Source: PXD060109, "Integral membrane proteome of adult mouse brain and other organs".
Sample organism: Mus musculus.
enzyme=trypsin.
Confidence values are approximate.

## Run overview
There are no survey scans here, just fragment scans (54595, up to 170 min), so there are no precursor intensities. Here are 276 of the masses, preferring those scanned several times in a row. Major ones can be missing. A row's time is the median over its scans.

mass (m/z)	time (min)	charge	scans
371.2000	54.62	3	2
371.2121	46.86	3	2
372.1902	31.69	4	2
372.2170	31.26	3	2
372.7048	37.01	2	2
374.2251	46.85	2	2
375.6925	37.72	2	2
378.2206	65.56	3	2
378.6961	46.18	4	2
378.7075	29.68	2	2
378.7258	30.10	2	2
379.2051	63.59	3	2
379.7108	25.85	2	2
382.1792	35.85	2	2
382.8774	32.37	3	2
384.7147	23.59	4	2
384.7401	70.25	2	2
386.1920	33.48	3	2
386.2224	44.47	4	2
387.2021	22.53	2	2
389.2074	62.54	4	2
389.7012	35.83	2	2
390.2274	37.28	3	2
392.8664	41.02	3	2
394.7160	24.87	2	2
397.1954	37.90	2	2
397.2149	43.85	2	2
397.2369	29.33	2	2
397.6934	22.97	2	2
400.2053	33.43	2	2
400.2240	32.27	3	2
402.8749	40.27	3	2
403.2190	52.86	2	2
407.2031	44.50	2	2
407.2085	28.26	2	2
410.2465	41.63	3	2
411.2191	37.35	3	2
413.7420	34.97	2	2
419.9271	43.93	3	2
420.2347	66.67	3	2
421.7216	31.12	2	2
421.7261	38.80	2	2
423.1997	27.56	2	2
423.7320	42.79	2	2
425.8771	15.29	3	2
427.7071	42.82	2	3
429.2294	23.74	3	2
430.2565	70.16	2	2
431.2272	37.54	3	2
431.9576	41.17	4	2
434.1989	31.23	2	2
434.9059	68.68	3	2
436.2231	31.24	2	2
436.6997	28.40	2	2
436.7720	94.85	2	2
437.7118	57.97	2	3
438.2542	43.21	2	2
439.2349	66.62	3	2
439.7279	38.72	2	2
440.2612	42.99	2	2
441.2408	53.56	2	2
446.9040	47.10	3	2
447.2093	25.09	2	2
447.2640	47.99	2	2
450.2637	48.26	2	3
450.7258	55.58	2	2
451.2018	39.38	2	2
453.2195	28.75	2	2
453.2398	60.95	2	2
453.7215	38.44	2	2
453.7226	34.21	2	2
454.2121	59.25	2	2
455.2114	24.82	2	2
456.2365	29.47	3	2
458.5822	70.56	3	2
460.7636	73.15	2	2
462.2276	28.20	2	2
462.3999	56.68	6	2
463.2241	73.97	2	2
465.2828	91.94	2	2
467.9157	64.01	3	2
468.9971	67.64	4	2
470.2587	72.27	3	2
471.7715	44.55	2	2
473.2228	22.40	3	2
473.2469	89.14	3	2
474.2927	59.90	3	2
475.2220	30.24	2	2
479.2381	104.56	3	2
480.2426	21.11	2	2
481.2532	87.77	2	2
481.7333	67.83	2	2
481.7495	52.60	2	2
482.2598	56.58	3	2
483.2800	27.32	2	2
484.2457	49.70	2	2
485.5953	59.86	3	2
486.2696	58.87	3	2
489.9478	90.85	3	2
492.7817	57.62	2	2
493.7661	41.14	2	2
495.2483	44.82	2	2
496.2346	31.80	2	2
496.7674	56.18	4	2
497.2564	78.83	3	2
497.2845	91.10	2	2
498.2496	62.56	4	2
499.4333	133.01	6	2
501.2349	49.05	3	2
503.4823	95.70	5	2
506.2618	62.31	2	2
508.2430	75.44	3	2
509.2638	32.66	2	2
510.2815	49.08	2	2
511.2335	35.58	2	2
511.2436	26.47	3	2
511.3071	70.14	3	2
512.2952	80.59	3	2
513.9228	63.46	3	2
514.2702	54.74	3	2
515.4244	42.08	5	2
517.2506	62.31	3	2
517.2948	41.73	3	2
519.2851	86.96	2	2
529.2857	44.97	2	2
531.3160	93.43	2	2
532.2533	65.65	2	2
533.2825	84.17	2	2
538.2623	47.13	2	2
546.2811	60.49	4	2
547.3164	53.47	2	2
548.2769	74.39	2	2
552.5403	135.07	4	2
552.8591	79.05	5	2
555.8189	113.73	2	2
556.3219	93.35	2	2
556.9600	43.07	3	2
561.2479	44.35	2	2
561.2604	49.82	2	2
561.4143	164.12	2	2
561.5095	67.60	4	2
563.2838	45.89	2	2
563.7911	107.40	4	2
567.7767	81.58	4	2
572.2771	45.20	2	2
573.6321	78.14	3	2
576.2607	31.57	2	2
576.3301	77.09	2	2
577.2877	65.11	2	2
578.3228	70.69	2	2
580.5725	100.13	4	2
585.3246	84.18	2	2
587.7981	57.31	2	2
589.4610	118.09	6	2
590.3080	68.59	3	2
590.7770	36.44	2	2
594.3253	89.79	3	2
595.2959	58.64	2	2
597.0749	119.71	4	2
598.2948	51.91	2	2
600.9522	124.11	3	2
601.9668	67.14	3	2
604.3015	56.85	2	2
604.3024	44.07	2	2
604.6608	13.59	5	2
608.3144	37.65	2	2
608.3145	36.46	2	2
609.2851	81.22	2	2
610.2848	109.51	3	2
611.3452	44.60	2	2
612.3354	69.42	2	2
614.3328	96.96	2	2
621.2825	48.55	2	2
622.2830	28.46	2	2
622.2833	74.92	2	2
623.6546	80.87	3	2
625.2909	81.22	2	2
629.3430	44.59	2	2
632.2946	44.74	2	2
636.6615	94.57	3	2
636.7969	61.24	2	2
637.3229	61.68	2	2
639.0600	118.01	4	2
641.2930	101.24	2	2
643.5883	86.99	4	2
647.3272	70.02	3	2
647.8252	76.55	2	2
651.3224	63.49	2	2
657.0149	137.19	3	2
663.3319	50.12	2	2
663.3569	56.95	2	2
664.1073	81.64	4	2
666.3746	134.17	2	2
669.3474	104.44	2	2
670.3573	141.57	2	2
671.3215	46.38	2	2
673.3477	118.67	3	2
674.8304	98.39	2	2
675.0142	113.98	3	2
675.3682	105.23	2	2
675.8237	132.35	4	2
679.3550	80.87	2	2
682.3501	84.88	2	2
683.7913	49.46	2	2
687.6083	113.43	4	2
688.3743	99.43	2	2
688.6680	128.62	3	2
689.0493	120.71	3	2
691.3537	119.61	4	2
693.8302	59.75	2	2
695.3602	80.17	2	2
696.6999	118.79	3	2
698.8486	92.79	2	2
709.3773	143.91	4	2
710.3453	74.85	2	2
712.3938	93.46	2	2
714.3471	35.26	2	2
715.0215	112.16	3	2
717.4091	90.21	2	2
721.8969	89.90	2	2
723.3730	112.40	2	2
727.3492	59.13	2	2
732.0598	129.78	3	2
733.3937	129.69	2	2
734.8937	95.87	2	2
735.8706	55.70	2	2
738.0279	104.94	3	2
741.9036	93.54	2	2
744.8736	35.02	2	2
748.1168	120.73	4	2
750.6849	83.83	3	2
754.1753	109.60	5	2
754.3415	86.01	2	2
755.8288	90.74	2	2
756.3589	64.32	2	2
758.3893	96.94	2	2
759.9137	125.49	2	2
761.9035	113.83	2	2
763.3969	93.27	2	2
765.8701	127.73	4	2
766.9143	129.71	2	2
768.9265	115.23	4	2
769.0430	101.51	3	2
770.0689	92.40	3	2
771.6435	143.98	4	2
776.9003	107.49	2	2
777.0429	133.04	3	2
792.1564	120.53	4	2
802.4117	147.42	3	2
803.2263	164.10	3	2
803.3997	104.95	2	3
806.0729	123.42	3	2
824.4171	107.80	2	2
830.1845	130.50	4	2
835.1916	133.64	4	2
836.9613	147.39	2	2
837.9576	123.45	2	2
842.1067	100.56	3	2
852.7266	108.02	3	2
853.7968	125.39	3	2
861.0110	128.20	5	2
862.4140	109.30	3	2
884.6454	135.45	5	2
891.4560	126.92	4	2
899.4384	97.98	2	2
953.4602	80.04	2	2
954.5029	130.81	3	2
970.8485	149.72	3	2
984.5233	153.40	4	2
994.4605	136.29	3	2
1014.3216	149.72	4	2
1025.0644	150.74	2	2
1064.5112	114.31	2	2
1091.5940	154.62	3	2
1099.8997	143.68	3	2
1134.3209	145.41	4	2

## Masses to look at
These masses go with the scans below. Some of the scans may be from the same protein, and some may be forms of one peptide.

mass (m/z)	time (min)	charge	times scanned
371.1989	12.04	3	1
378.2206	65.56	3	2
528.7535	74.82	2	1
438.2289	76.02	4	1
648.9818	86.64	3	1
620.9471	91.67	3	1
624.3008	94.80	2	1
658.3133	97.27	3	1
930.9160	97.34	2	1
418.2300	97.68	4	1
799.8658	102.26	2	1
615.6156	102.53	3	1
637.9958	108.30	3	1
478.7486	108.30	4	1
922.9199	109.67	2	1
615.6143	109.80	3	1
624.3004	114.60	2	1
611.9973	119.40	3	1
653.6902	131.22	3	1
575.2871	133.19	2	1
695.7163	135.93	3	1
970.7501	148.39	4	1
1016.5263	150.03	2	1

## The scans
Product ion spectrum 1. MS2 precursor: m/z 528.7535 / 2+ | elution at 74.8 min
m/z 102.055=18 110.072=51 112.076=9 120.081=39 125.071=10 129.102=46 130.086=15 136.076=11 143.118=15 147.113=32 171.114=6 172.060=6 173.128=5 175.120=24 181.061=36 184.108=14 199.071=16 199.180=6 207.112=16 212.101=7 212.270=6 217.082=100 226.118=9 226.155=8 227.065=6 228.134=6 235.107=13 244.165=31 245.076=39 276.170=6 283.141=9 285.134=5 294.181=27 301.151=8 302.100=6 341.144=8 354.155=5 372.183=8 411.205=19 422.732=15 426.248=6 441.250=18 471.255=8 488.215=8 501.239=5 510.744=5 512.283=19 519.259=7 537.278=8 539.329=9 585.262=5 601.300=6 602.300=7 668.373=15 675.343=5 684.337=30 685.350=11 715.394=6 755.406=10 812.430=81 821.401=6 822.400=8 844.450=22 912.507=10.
Sequence: DEGSK[Formyl]AFFK, high, 90%
Protein: ADP/ATP translocase 2 (Slc25a5, P51881)
Annotated peaks:
102.06  immonium E
120.08  immonium F
129.10  y1-H2O
130.09  y1-NH3
147.11  y1
217.08  a2
227.07  b2-H2O
245.08  b2
276.17  y2-H2O
283.14  int. GSK[Formyl]-H2O
294.18  y2
301.15  int. GSK[Formyl]
302.10  b3
441.25  y3
512.28  y4
668.37  y5
755.41  y6
812.43  y7

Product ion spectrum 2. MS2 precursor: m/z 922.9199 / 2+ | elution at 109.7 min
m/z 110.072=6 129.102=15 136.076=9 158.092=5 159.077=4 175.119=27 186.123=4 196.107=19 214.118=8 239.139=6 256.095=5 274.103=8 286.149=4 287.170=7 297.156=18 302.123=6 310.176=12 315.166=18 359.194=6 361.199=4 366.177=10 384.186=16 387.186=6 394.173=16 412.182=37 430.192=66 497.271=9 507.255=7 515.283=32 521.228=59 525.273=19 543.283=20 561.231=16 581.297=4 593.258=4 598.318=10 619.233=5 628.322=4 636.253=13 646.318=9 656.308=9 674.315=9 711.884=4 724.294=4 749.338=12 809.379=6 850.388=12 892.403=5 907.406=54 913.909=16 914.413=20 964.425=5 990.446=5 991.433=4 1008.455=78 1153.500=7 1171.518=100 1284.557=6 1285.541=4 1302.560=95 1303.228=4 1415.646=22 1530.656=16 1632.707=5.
Sequence: [Formyl]-KGTDIMYTGTLDC[Carbamidomethyl]WR, moderate, 75%; K[Formyl]GTDIMYTGTLDC[Carbamidomethyl]WR, very low, 10%
Localization is not certain.
Protein: ADP/ATP translocase 2 (Slc25a5, P51881)
Annotated peaks, taking the likeliest candidate:
129.10  a1
136.08  immonium Y
158.09  y1-NH3
159.08  int. GT
175.12  y1
186.12  a2
196.11  b2-H2O
214.12  b2
274.10  int. GTD
287.17  a3
297.16  b3-H2O
315.17  b3
361.20  y2
387.19  int. GTDI
412.18  b4-H2O
430.19  b4
521.23  y3
619.23  y4-NH3
636.25  y4
646.32  a6
656.31  b6-H2O
674.32  b6
749.34  y5
850.39  y6
907.41  y7
913.91  precursor-H2O++
914.41  precursor-NH3++
990.45  y8-H2O
991.43  y8-NH3
1008.46  y8
1153.50  y9-H2O
1171.52  y9
1284.56  y10-H2O
1285.54  y10-NH3
1302.56  y10
1415.65  y11
1530.66  y12

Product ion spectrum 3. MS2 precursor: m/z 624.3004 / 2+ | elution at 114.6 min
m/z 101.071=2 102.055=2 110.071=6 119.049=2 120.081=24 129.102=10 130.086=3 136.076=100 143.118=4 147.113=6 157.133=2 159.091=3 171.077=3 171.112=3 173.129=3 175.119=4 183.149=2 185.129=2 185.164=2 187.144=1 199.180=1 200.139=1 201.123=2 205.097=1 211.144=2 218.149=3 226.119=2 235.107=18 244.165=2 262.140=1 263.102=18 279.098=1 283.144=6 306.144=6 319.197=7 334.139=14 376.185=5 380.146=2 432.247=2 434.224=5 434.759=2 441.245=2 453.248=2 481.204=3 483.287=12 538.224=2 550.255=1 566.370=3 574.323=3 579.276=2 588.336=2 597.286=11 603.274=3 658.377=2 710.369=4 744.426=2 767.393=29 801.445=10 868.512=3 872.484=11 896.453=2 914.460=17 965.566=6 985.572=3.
Sequence: [Formyl]-AAYFGIYDTAK, high, 90%
Protein: ADP/ATP translocase 2 (Slc25a5, P51881)
Annotated peaks:
120.08  immonium F
129.10  y1-H2O
130.09  y1-NH3
136.08  immonium Y
143.12  int. GI-CO
147.11  y1
171.08  b2
171.11  int. GI
200.14  y2-H2O
201.12  y2-NH3
205.10  int. FG
218.15  y2
235.11  int. AY
279.10  int. YD
306.14  a3
319.20  y3
334.14  b3
380.15  int. YDT
434.22  y4
481.20  b4
538.22  b5
579.28  y5-H2O
597.29  y5
710.37  y6
767.39  y7
896.45  y8-H2O
914.46  y8

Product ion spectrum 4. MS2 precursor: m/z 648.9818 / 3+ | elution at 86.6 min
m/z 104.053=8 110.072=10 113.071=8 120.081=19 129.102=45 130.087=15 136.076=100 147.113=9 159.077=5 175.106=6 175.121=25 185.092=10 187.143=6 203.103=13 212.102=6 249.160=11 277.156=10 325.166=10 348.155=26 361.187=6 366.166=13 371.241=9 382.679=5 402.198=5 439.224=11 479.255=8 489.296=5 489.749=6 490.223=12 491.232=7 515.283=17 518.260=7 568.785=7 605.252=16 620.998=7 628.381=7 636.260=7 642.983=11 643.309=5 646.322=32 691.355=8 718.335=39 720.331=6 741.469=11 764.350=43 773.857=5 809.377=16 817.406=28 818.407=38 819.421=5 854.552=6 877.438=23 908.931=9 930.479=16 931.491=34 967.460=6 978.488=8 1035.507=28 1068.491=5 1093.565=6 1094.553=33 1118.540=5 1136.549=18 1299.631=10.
Sequence: KGTDIMYTGTLDC[Carbamidomethyl]WRK, very high, 99%
Protein: ADP/ATP translocase 2 (Slc25a5, P51881)
Annotated peaks:
104.05  immonium M
129.10  y1-H2O
130.09  y1-NH3
136.08  immonium Y
147.11  y1
159.08  int. GT
325.17  y4++
382.68  y5++
402.20  b4
439.22  y6++
489.30  y3
489.75  y7++
515.28  b5
518.26  y8++
568.79  y9++
642.98  precursor-H2O+++
643.31  precursor-NH3+++
646.32  b6
764.35  y5
809.38  b7
877.44  y6
908.93  y15++
967.46  b9
978.49  y7
1035.51  y8
1068.49  b10
1118.54  y9-H2O
1136.55  y9
1299.63  y10
Further peaks fit a co-eluting peptide: TTYLVLDEADR (2+), giving y1 175.12, b2 203.10, y3 361.19, b3 366.17, b4 479.26, y5 605.25, y6 718.34, y7 817.41

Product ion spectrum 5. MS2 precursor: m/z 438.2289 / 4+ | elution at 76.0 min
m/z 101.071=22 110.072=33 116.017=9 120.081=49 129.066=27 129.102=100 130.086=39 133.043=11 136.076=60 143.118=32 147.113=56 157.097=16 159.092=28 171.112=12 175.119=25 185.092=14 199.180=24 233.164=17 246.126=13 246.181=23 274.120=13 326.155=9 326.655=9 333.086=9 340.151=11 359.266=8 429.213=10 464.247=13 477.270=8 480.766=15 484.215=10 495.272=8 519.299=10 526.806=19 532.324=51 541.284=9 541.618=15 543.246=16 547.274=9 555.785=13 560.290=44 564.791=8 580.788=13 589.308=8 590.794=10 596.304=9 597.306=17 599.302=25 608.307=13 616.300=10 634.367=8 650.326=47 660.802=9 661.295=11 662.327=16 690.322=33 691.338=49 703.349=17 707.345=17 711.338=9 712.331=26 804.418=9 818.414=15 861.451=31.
Sequence: AGAEREFKGLGDC[Carbamidomethyl]LVK, very high, 99%
Protein: ADP/ATP translocase 2 (Slc25a5, P51881)
Annotated peaks:
101.07  a2
120.08  immonium F
129.07  b2
129.10  y1-H2O
130.09  y1-NH3
133.04  immonium C(cam)
147.11  y1
246.18  y2
333.09  int. GDC[Carbamidomethyl]
359.27  y3
495.27  y9++
519.30  y4
541.28  y14+++
541.62  y14+++ isotope
560.29  y15+++
616.30  b12++
691.34  y6
804.42  y7
861.45  y8

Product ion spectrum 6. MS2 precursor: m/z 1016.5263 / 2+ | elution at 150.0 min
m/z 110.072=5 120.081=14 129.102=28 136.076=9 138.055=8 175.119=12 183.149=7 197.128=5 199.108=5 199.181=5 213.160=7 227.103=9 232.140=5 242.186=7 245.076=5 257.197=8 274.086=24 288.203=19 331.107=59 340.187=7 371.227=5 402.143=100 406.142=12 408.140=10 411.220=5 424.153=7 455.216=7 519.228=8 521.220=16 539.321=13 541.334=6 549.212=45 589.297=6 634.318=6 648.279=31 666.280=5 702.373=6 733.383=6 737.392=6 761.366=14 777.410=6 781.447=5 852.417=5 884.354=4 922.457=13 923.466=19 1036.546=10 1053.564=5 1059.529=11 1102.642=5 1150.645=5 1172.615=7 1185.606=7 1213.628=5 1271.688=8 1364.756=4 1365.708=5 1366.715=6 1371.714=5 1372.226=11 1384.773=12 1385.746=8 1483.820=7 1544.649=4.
Sequence: [Formyl]-GMGGAFVLVLYDEIKKYT, high, 90%
Protein: ADP/ATP translocase 2 (Slc25a5, P51881)
Annotated peaks:
120.08  immonium F
136.08  immonium Y
213.16  int. VL
242.19  int. IK
245.08  int. DE
257.20  int. KK
274.09  b3
331.11  b4
371.23  int. EIK
402.14  b5
408.14  int. YDE
411.22  y3
521.22  a6
539.32  y4
549.21  b6
648.28  b7
761.37  b8
781.45  y6
1059.53  y8
1172.62  y9
1271.69  y10
1384.77  y11
1483.82  y12

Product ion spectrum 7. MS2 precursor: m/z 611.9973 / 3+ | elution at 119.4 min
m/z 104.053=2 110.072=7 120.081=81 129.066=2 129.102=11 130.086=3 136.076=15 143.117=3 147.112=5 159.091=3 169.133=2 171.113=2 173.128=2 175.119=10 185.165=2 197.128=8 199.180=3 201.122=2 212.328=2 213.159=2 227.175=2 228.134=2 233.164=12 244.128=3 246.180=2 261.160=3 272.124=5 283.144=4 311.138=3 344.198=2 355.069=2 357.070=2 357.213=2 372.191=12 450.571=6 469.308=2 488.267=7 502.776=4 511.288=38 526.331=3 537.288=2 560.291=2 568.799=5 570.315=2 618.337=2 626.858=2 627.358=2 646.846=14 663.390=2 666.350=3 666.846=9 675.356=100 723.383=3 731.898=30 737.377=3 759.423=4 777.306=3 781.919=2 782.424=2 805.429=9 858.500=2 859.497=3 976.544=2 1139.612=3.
Sequence: [Gln->pyro-Glu]-QIFLGGVDKRTQFWR, very high, 99%
Protein: ADP/ATP translocase 2 (Slc25a5, P51881)
Annotated peaks:
120.08  immonium F
143.12  int. LG-CO
159.09  immonium W
171.11  int. LG
175.12  y1
197.13  a2
228.13  int. LGG
233.16  int. IF-CO
244.13  int. DK
261.16  int. IF
272.12  int. GVD
344.20  a3
372.19  b3
488.27  y12+++
502.78  y7-NH3++
511.29  y7++
537.29  y13+++
560.29  y8-NH3++
568.80  y8++
618.34  y9++
646.85  y10++
666.35  y11-H2O++
666.85  y11-NH3++
675.36  y11++
723.38  y12-NH3++
731.90  y12++
737.38  y5
805.43  y13++

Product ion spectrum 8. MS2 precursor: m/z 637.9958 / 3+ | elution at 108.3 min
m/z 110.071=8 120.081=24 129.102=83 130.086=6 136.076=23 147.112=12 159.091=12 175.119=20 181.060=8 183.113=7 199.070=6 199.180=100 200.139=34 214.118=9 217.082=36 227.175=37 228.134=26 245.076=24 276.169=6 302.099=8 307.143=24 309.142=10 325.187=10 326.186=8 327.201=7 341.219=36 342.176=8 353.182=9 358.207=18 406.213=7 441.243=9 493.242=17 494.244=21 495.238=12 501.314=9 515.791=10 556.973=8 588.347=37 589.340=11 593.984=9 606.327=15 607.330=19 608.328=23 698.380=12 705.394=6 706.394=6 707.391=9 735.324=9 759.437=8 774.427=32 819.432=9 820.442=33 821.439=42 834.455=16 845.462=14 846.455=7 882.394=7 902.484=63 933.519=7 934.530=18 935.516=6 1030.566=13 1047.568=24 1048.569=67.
Sequence: DEGSKAFFKGAWSNVLR, very high, 99%
Protein: ADP/ATP translocase 2 (Slc25a5, P51881)
Annotated peaks:
120.08  immonium F
159.09  immonium W
175.12  y1
217.08  a2
245.08  b2
302.10  b3
327.20  int. NVL
501.31  y4
515.79  y9++
588.35  y5
698.38  y12++
735.32  b7
774.43  y6
834.46  y15++
845.46  y7
882.39  b8
902.48  y8
Further peaks fit a co-eluting peptide: LININVLSVC[Carbamidomethyl]K (2+), giving y1 147.11, b2 227.18, y2 307.14, b3 341.22, y3 406.21, y4 493.24, y5 606.33, y6 705.39

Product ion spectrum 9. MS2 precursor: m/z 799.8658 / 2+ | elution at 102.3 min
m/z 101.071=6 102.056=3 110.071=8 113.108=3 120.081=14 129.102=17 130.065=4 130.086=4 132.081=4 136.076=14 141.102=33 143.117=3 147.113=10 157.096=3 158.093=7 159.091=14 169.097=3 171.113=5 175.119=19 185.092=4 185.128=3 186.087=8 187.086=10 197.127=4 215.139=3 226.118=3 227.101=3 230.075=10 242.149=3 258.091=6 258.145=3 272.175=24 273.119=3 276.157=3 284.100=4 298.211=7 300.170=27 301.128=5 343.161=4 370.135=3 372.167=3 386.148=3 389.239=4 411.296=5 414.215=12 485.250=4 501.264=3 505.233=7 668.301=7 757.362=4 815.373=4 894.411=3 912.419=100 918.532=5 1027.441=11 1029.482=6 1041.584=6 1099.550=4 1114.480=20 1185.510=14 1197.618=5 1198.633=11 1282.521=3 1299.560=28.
Sequence: LWNASDPFYTNDR, very high, 99%
Protein: Phospholipid-transporting ATPase IF (Atp11b, Q6DFW5)
Annotated peaks:
120.08  immonium F
136.08  immonium Y
158.09  y1-NH3
159.09  immonium W
175.12  y1
186.09  int. NA
230.08  int. ND
272.18  a2
273.12  y2-NH3
300.17  b2
301.13  int. WN
372.17  int. WNA
414.22  b3
485.25  b4
505.23  y4
668.30  y5
815.37  y6
894.41  y7-H2O
912.42  y7
1027.44  y8
1114.48  y9
1185.51  y10
1282.52  y11-NH3
1299.56  y11

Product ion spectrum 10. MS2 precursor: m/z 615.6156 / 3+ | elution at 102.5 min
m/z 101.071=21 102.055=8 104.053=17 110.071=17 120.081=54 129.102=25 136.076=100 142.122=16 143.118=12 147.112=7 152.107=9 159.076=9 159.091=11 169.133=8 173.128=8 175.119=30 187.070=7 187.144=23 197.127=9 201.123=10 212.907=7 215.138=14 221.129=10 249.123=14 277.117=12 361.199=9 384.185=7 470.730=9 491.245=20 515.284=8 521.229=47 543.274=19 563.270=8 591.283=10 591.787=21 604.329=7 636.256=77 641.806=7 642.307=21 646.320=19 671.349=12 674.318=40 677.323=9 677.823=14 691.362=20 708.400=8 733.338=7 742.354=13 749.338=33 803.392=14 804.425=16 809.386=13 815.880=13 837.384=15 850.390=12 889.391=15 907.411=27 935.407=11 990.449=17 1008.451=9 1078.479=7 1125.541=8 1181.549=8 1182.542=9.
Sequence: KGT[Formyl]DIMYTGTLDC[Carbamidomethyl]WR, low, 55%; [Formyl]-KGTDIMYTGTLDC[Carbamidomethyl]WR, very low, 10%; KGTDIMYT[Formyl]GTLDC[Carbamidomethyl]WR, very low, 10%; another sequence or form, very low, 25%
Localization is not certain.
Protein: ADP/ATP translocase 2 (Slc25a5, P51881), if the peptide is right
Annotated peaks, taking the likeliest candidate:
104.05  immonium M
136.08  immonium Y
159.08  int. TG
159.09  immonium W
175.12  y1
187.07  int. GT[Formyl]
187.14  int. TL-CO
197.13  int. TL-H2O
215.14  int. TL
361.20  y2
515.28  a5
521.23  y3
543.27  b5
636.26  y4
646.32  a6
674.32  b6
749.34  y5
809.39  a7
837.38  b7
850.39  y6
889.39  y7-H2O
907.41  y7
990.45  y8-H2O
1008.45  y8
1078.48  b10-H2O

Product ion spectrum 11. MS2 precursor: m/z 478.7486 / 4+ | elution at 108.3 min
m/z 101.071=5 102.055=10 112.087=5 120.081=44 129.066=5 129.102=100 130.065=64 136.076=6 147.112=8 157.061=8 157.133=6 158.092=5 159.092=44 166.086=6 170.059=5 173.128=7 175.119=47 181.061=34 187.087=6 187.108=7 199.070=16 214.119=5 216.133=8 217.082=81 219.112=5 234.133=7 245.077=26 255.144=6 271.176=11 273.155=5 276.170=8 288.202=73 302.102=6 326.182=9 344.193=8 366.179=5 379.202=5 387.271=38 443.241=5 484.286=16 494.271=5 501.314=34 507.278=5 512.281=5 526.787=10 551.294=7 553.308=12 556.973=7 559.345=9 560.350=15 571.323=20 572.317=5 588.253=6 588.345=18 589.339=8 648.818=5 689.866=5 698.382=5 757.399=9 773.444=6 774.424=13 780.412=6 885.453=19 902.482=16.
The same neutral mass as scan 8, in a different charge state and at about the same time. Recurring here: that scan's b2, y1, y4, y5, y6, y8 and y12++.
Sequence: DEGSKAFFKGAWSNVLR, very high, 99%
Protein: ADP/ATP translocase 2 (Slc25a5, P51881)
Annotated peaks:
101.07  int. GA-CO
102.06  immonium E
112.09  immonium R-NH3
120.08  immonium F
129.07  int. GA
158.09  y1-NH3
159.09  immonium W
175.12  y1
214.12  int. NV
216.13  int. SK
217.08  a2
219.11  int. AF
245.08  b2
255.14  int. GSK-H2O
271.18  y2-NH3
273.16  int. GSK
276.17  int. FK
288.20  y2
344.19  int. GSKA
366.18  int. AFF
379.20  y6-NH3++
387.27  y3
443.24  int. KGAW
484.29  y4-NH3
501.31  y4
507.28  y9-NH3++
571.32  y5-NH3
588.35  y5
689.87  y12-NH3++
698.38  y12++
757.40  y6-NH3
774.42  y6
885.45  y8-NH3
902.48  y8

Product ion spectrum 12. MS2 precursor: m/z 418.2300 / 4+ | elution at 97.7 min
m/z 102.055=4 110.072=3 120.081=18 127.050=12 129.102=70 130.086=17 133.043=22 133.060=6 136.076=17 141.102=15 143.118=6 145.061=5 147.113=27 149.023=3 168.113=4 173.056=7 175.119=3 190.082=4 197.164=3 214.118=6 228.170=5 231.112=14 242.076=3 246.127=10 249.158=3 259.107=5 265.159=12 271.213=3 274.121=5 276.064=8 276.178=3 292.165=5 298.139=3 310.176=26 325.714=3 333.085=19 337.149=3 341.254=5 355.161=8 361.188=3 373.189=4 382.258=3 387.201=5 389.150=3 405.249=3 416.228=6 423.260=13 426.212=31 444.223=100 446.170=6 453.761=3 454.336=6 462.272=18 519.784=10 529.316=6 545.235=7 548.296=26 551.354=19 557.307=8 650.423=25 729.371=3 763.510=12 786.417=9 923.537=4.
Sequence: EFKGLGDC[Carbamidomethyl]LVKIYK, very high, 99%
Protein: ADP/ATP translocase 2 (Slc25a5, P51881)
Annotated peaks:
102.06  a1
120.08  immonium F
129.10  y1-H2O
130.09  y1-NH3
133.04  immonium C(cam)
136.08  immonium Y
145.06  int. GD-CO
147.11  y1
173.06  int. GD
228.17  int. VK
246.13  int. C[Carbamidomethyl]L-CO
259.11  b2-H2O
274.12  int. C[Carbamidomethyl]L
276.06  int. DC[Carbamidomethyl]
276.18  y4++
292.17  y2-H2O
310.18  y2
325.71  y5++
333.09  int. GDC[Carbamidomethyl]
341.25  int. LVK
373.19  int. C[Carbamidomethyl]LV
382.26  y6++
387.20  b3-H2O
389.15  int. DC[Carbamidomethyl]L
405.25  y3-H2O
423.26  y3
444.22  b4-H2O
446.17  int. LGDC[Carbamidomethyl]
453.76  y7-NH3++
454.34  int. LVKI
462.27  y7++
519.78  y8++
548.30  y9++
551.35  y4
557.31  b5-H2O
650.42  y5
763.51  y6
923.54  y7

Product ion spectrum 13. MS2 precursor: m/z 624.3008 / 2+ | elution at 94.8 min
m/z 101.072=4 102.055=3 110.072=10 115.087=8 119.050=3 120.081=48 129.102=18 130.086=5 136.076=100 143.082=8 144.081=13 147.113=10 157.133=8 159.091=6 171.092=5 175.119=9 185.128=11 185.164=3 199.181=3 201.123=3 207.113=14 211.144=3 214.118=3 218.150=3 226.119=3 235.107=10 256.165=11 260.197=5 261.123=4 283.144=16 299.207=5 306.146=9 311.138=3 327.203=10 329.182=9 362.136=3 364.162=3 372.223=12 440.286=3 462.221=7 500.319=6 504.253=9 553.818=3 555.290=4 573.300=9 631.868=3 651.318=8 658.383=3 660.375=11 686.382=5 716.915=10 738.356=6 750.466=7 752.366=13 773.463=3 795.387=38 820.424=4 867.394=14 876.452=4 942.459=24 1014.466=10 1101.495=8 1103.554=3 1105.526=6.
Sequence: AAYFGIYDT[Formyl]AK, high, 90%
Protein: ADP/ATP translocase 2 (Slc25a5, P51881)
Annotated peaks:
115.09  a2
120.08  immonium F
129.10  y1-H2O
130.09  y1-NH3
136.08  immonium Y
143.08  b2
147.11  y1
201.12  y2-NH3
207.11  int. AY-CO
218.15  y2
235.11  int. AY
283.14  int. YF-CO
306.15  b3
311.14  int. YF
329.18  y3-H2O
462.22  y4
738.36  y6
795.39  y7
942.46  y8
1101.50  b10
1105.53  y9

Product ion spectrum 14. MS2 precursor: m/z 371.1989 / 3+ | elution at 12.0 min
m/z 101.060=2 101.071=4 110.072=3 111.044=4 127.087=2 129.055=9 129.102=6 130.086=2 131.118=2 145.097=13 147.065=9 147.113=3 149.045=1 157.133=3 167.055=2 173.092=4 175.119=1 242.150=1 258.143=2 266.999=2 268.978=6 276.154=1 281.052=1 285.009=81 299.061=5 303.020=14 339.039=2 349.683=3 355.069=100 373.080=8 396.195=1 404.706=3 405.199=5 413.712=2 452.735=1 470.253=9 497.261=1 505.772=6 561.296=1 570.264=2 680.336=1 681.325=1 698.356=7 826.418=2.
Sequence: TALQHREEK, very high, 99%
Protein: Phospholipid-transporting ATPase IF (Atp11b, Q6DFW5)
Annotated peaks:
101.07  immonium Q
110.07  immonium H
129.10  y1-H2O
130.09  y1-NH3
145.10  a2
147.11  y1
173.09  b2
258.14  y2-H2O
276.15  y2
349.68  y5++
404.71  y6-H2O++
405.20  y3
413.71  y6++
470.25  y7++
497.26  y8-NH3++
505.77  y8++
561.30  y4
681.33  y5-NH3
698.36  y5
826.42  y6

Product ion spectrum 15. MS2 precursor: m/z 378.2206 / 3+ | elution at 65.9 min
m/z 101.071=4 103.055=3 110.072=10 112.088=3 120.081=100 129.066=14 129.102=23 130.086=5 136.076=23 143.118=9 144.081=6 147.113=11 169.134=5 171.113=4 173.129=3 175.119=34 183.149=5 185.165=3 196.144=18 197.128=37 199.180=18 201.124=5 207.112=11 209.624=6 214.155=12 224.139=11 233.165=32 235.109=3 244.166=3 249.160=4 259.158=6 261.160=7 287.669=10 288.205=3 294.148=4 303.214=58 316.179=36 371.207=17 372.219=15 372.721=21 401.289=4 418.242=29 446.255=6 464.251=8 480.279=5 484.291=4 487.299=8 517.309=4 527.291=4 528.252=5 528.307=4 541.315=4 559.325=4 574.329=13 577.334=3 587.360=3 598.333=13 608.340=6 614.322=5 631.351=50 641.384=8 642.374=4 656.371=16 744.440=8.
Sequence: QIFLGGVDKR, very high, 99%
Protein: ADP/ATP translocase 2 (Slc25a5, P51881)
Annotated peaks:
101.07  a1
112.09  immonium R-NH3
120.08  immonium F
143.12  int. LG-CO
171.11  int. LG
175.12  y1
209.62  y3++
214.16  a2
224.14  b2-H2O
233.17  int. IF-CO
259.16  y4++
261.16  int. IF
287.67  y5++
303.21  y2
316.18  y6++
371.21  b3-H2O
372.22  precursor-H2O+++
372.72  y7++
418.24  y3
446.26  y8++
484.29  b4-H2O
517.31  y4
541.32  b5-H2O
559.33  b5
574.33  y5
598.33  b6-H2O
614.32  y6-NH3
631.35  y6
744.44  y7

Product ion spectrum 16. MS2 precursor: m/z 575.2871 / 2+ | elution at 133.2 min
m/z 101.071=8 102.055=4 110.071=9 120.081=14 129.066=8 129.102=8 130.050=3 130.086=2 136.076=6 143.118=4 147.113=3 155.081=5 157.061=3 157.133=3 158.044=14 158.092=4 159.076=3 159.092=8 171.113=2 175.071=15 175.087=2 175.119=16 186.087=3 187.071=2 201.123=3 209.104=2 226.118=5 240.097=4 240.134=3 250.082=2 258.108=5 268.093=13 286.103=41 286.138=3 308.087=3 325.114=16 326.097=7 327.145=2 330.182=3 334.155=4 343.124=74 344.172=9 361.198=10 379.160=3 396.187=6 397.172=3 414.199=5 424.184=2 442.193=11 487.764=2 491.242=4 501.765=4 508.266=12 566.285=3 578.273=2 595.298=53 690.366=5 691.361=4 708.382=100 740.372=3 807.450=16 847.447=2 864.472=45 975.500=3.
Sequence: [Formyl]-EQGVLSFWR, high, 90%
Protein: ADP/ATP translocase 2 (Slc25a5, P51881)
Annotated peaks:
101.07  immonium Q
102.06  immonium E
120.08  immonium F
130.05  a1
158.04  b1
158.09  y1-NH3
159.09  immonium W
175.12  y1
186.09  int. QG
201.12  int. LS
258.11  a2
268.09  b2-H2O
286.10  b2
325.11  b3-H2O
326.10  b3-NH3
334.16  int. FW
343.12  b3
344.17  y2-NH3
361.20  y2
414.20  a4
424.18  b4-H2O
442.19  b4
487.76  y8-H2O++
491.24  y3-NH3
508.27  y3
566.29  precursor-H2O++
578.27  y4-NH3
595.30  y4
690.37  y5-H2O
691.36  y5-NH3
708.38  y5
807.45  y6
847.45  y7-NH3
864.47  y7
975.50  y8-NH3

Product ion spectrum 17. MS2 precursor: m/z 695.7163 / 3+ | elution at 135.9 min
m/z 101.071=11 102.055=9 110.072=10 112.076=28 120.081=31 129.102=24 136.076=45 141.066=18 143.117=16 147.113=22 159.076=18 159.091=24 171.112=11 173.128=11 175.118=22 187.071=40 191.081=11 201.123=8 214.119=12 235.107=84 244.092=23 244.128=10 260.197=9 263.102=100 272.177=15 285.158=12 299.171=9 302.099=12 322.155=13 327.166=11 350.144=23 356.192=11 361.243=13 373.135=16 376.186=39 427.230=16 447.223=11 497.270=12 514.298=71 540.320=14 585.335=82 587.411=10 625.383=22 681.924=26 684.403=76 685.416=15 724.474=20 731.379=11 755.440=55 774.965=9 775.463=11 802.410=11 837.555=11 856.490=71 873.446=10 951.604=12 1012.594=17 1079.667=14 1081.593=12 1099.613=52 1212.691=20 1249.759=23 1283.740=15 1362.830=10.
Sequence: DFLAGGVAAAISK[Formyl]TAVAPIER, high, 90%
Protein: ADP/ATP translocase 2 (Slc25a5, P51881)
Annotated peaks:
102.06  immonium E
120.08  immonium F
143.12  int. VA-CO
171.11  int. VA
173.13  int. IS-CO
175.12  y1
201.12  int. IS
214.12  int. GGV
235.11  a2
244.13  int. SK[Formyl]
263.10  b2
285.16  int. AGGV
299.17  int. LAGG
376.19  b3
447.22  b4
497.27  y4-NH3
514.30  y4
585.34  y5
684.40  y6
755.44  y7
802.41  b9
856.49  y8
873.45  b10
1081.59  y10-H2O
1099.61  y10
1212.69  y11
1283.74  y12

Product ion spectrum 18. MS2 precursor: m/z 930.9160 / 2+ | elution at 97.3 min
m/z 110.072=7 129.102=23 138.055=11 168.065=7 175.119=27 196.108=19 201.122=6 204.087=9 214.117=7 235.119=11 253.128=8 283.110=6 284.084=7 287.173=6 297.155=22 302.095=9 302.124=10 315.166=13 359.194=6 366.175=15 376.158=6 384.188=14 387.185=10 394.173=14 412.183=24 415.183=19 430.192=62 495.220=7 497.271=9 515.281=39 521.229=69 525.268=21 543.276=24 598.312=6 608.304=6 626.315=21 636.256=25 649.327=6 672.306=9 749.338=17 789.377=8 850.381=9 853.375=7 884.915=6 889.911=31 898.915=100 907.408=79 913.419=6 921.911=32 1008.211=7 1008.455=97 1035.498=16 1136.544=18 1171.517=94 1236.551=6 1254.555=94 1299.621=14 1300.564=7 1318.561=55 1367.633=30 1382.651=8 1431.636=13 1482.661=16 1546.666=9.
Sequence: K[Formyl]GTDIM[Oxidation]YTGTLDC[Carbamidomethyl]WR, low, 45%; [Formyl]-KGTDIM[Oxidation]YTGTLDC[Carbamidomethyl]WR, low, 45%
Localization is not certain.
Protein: ADP/ATP translocase 2 (Slc25a5, P51881)
Annotated peaks, taking the likeliest candidate:
129.10  a1
175.12  y1
196.11  b2-H2O
214.12  b2
287.17  a3
297.16  b3-H2O
315.17  b3
387.19  int. GTDI
412.18  b4-H2O
430.19  b4
515.28  a5
521.23  y3
525.27  b5-H2O
543.28  b5
626.32  b6-CH4SO
636.26  y4
672.31  b6-H2O
749.34  y5
789.38  b7-CH4SO
850.38  y6
853.38  b7
898.92  precursor-CH4SO++
907.41  y7
921.91  precursor-H2O++
1008.46  y8
1171.52  y9
1254.56  y10-CH4SO
1318.56  y10
1367.63  y11-CH4SO
1431.64  y11
1482.66  y12-CH4SO
1546.67  y12

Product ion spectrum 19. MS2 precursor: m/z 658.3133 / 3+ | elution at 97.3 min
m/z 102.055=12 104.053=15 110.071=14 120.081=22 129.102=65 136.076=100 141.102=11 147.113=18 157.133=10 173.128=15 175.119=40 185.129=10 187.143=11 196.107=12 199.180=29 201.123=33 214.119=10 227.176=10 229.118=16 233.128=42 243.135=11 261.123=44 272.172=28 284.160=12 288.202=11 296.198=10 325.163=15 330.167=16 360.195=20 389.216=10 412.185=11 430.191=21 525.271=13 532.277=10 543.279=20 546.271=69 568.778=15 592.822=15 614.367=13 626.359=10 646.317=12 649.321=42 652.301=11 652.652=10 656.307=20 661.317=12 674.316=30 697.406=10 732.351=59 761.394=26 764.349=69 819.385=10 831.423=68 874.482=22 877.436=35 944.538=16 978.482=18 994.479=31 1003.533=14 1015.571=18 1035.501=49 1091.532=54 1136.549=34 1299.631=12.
Compared with scan 4, the neutral mass is about 27.99 Da heavier. The peaks in common include scan 4's y1, y4++, y5, y6, y7, y8, y9 and y9++. Shifted by that mass: that scan's b4 to 430.19, b5 to 543.28, b6 to 674.32.
Sequence: [Formyl]-KGTDIMYTGTLDC[Carbamidomethyl]WRK, moderate, 80%; another sequence or form, very low, 20%
Protein: ADP/ATP translocase 2 (Slc25a5, P51881), if the peptide is right
Annotated peaks:
104.05  immonium M
129.10  a1
136.08  immonium Y
147.11  y1
196.11  b2-H2O
201.12  int. DI-CO
214.12  b2
229.12  int. DI
325.16  y4++
330.17  int. TDI
412.19  b4-H2O
430.19  b4
525.27  b5-H2O
543.28  b5
568.78  y9++
646.32  a6
649.32  y4
652.30  precursor-H2O+++
656.31  b6-H2O
674.32  b6
764.35  y5
877.44  y6
978.48  y7
1035.50  y8
1136.55  y9

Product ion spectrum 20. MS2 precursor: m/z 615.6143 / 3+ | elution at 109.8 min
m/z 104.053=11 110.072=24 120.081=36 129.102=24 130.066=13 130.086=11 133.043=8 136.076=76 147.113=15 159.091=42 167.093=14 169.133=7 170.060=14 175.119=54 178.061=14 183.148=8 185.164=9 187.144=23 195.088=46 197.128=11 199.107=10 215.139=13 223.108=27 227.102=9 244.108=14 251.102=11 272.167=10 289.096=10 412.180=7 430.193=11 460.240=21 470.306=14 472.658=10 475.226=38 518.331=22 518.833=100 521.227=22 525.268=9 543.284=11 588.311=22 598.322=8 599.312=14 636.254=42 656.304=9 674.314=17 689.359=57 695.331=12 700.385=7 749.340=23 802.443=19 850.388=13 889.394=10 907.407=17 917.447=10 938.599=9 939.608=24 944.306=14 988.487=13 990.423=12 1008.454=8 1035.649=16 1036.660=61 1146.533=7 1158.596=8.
Sequence: KGT[Formyl]DIMYTGTLDC[Carbamidomethyl]WR, low, 45%; [Formyl]-KGTDIMYTGTLDC[Carbamidomethyl]WR, very low, 35%; K[Formyl]GTDIMYTGTLDC[Carbamidomethyl]WR, very low, 10%
Localization is not certain.
Protein: ADP/ATP translocase 2 (Slc25a5, P51881)
Annotated peaks, taking the likeliest candidate:
104.05  immonium M
133.04  immonium C(cam)
136.08  immonium Y
159.09  immonium W
175.12  y1
412.18  b4-H2O
430.19  b4
521.23  y3
525.27  b5-H2O
636.25  y4
656.30  b6-H2O
674.31  b6
749.34  y5
850.39  y6
889.39  y7-H2O
907.41  y7
1008.45  y8

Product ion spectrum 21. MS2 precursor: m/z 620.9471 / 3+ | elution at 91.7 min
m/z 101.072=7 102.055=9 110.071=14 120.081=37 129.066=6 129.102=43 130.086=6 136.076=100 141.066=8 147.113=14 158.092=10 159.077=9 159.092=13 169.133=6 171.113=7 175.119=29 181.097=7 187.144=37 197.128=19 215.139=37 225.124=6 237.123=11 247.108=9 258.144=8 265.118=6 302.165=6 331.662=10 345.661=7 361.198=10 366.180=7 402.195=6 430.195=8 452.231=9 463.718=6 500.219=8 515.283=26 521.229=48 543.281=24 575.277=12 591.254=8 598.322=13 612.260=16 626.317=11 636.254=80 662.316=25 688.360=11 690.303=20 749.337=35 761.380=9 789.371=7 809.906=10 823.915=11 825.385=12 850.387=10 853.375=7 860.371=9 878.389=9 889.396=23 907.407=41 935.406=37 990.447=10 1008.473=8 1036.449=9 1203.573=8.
Sequence: KGTDIM[Oxidation]YT[Formyl]GTLDC[Carbamidomethyl]WR, low, 55%; KGTDIM[Oxidation]YTGT[Formyl]LDC[Carbamidomethyl]WR, very low, 25%; another sequence or form, very low, 20%
Localization is not certain.
Protein: ADP/ATP translocase 2 (Slc25a5, P51881)
Annotated peaks, taking the likeliest candidate:
136.08  immonium Y
141.07  int. GT-H2O
158.09  y1-NH3
159.08  int. GT
159.09  immonium W
175.12  y1
187.14  int. TL-CO
197.13  int. TL-H2O
215.14  int. TL
258.14  b5++
331.66  b6++
361.20  y2
402.20  b4
515.28  b5
521.23  y3
591.25  y9-H2O++
598.32  b6-CH4SO
636.25  y4
662.32  b6
749.34  y5
761.38  b7-CH4SO
825.39  b7
850.39  y6
889.40  y7-H2O
907.41  y7
1036.45  y8

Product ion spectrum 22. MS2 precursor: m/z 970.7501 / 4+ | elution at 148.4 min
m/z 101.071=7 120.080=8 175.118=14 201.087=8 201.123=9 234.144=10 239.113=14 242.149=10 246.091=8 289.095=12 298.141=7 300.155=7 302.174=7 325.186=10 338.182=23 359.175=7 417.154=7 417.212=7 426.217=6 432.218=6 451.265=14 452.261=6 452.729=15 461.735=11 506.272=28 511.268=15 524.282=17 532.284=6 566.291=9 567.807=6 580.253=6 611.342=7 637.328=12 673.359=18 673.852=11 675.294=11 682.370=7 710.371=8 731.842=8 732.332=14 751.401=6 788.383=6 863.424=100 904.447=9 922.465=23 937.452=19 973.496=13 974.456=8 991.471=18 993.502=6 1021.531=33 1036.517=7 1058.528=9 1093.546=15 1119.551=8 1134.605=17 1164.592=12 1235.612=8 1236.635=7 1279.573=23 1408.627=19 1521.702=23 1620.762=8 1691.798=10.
Sequence: THVSVPETAVLQTVANLDSLIAVIEC[Carbamidomethyl]QQPEADLYR, very high, 99%
Protein: Phospholipid-transporting ATPase IF (Atp11b, Q6DFW5)
Annotated peaks:
101.07  immonium Q
175.12  y1
201.09  int. EA
201.12  int. TV
239.11  b2
242.15  int. LQ
289.10  int. C[Carbamidomethyl]Q
298.14  int. PEA
300.16  int. ADL
338.18  b3
417.15  int. C[Carbamidomethyl]QQ
417.21  b8-H2O++
426.22  b8++
432.22  y7++
451.27  y3
452.73  b9-H2O++
461.74  b9++
506.27  b5-H2O
511.27  b10++
524.28  b5
566.29  y4
567.81  b11++
611.34  int. PETAVL
637.33  y5
673.36  b13-H2O++
673.85  b13-NH3++
682.37  b13++
863.42  y7
904.45  b9-H2O
922.47  b9
973.50  b19-NH3++
974.46  y8-NH3
991.47  y8
1021.53  b10
1119.55  y9
1134.61  b11
1279.57  y10
1408.63  y11
1521.70  y12
1620.76  y13
1691.80  y14

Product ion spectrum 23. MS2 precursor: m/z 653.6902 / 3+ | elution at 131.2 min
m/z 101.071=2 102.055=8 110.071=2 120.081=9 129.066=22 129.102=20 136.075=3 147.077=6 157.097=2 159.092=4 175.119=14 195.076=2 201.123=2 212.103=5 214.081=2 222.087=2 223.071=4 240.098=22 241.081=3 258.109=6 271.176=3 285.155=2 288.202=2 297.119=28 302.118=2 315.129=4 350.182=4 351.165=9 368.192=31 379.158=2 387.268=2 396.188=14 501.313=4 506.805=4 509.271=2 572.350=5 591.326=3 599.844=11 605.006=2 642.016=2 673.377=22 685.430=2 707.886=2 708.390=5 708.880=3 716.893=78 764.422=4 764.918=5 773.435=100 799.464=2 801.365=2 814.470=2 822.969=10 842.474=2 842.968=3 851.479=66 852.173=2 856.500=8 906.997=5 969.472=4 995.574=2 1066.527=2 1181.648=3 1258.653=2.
Sequence: EQGVLSFWRGNLANVIR, very high, 99%
Protein: ADP/ATP translocase 2 (Slc25a5, P51881)
Annotated peaks:
101.07  immonium Q
102.06  a1
120.08  immonium F
129.10  int. GV-CO
157.10  int. GV
159.09  immonium W
175.12  y1
201.12  int. LS
240.10  b2-H2O
241.08  b2-NH3
258.11  b2
271.18  y2-NH3
285.16  int. QGV
288.20  y2
297.12  b3-H2O
315.13  b3
387.27  y3
396.19  b4-H2O
501.31  y4
506.81  y9++
509.27  b5-H2O
572.35  y5
591.33  y10-NH3++
599.84  y10++
673.38  y11++
685.43  y6
707.89  y12-H2O++
716.89  y12++
764.42  y13-H2O++
764.92  y13-NH3++
773.44  y13++
822.97  y14++
842.47  y15-H2O++
842.97  y15-NH3++
851.48  y15++
856.50  y8
907.00  y16-NH3++
995.57  y9-NH3
1181.65  y10-NH3

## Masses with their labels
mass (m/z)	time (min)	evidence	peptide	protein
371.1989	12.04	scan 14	TALQHREEK	Atp11b
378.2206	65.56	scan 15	QIFLGGVDKR	Slc25a5
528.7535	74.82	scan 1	DEGSK[Formyl]AFFK	Slc25a5
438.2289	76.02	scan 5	AGAEREFKGLGDC[Carbamidomethyl]LVK	Slc25a5
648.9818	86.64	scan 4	KGTDIMYTGTLDC[Carbamidomethyl]WRK	Slc25a5
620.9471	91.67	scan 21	KGTDIM[Oxidation]YT[Formyl]GTLDC[Carbamidomethyl]WR (site uncertain)	Slc25a5
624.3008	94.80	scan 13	AAYFGIYDT[Formyl]AK	Slc25a5
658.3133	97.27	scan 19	[Formyl]-KGTDIMYTGTLDC[Carbamidomethyl]WRK (uncertain)	Slc25a5, if the peptide is right
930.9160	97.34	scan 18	K[Formyl]GTDIM[Oxidation]YTGTLDC[Carbamidomethyl]WR (site uncertain)	Slc25a5
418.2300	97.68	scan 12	EFKGLGDC[Carbamidomethyl]LVKIYK	Slc25a5
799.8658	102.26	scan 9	LWNASDPFYTNDR	Atp11b
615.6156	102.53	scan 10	KGT[Formyl]DIMYTGTLDC[Carbamidomethyl]WR (uncertain)	Slc25a5, if the peptide is right
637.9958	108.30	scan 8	DEGSKAFFKGAWSNVLR	Slc25a5
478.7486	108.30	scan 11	DEGSKAFFKGAWSNVLR	Slc25a5
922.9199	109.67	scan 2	[Formyl]-KGTDIMYTGTLDC[Carbamidomethyl]WR (site uncertain)	Slc25a5
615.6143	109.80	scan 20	KGT[Formyl]DIMYTGTLDC[Carbamidomethyl]WR (site uncertain)	Slc25a5
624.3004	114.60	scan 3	[Formyl]-AAYFGIYDTAK	Slc25a5
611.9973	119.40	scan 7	[Gln->pyro-Glu]-QIFLGGVDKRTQFWR	Slc25a5
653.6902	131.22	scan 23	EQGVLSFWRGNLANVIR	Slc25a5
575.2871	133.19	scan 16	[Formyl]-EQGVLSFWR	Slc25a5
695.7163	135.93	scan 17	DFLAGGVAAAISK[Formyl]TAVAPIER	Slc25a5
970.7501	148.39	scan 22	THVSVPETAVLQTVANLDSLIAVIEC[Carbamidomethyl]QQPEADLYR	Atp11b
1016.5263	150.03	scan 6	[Formyl]-GMGGAFVLVLYDEIKKYT	Slc25a5

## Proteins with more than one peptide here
- Scans 1, 2, 3, 4, 5, 6, 7, 8, 11, 12, 13, 15, 16, 17, 18, 20, 21 and 23: 13 peptides of ADP/ATP translocase 2 (Slc25a5, P51881). These scans cover residues 11-31, 64-80, 97-111, 148-166, 189-199, 245-260 and 264-298 of its 298 residues. Scans 10 and 19 may belong here too.
- Scans 9, 14 and 22: 3 peptides of Phospholipid-transporting ATPase IF (Atp11b, Q6DFW5). These scans cover residues 185-219, 651-659 and 1150-1162 of its 1175 residues.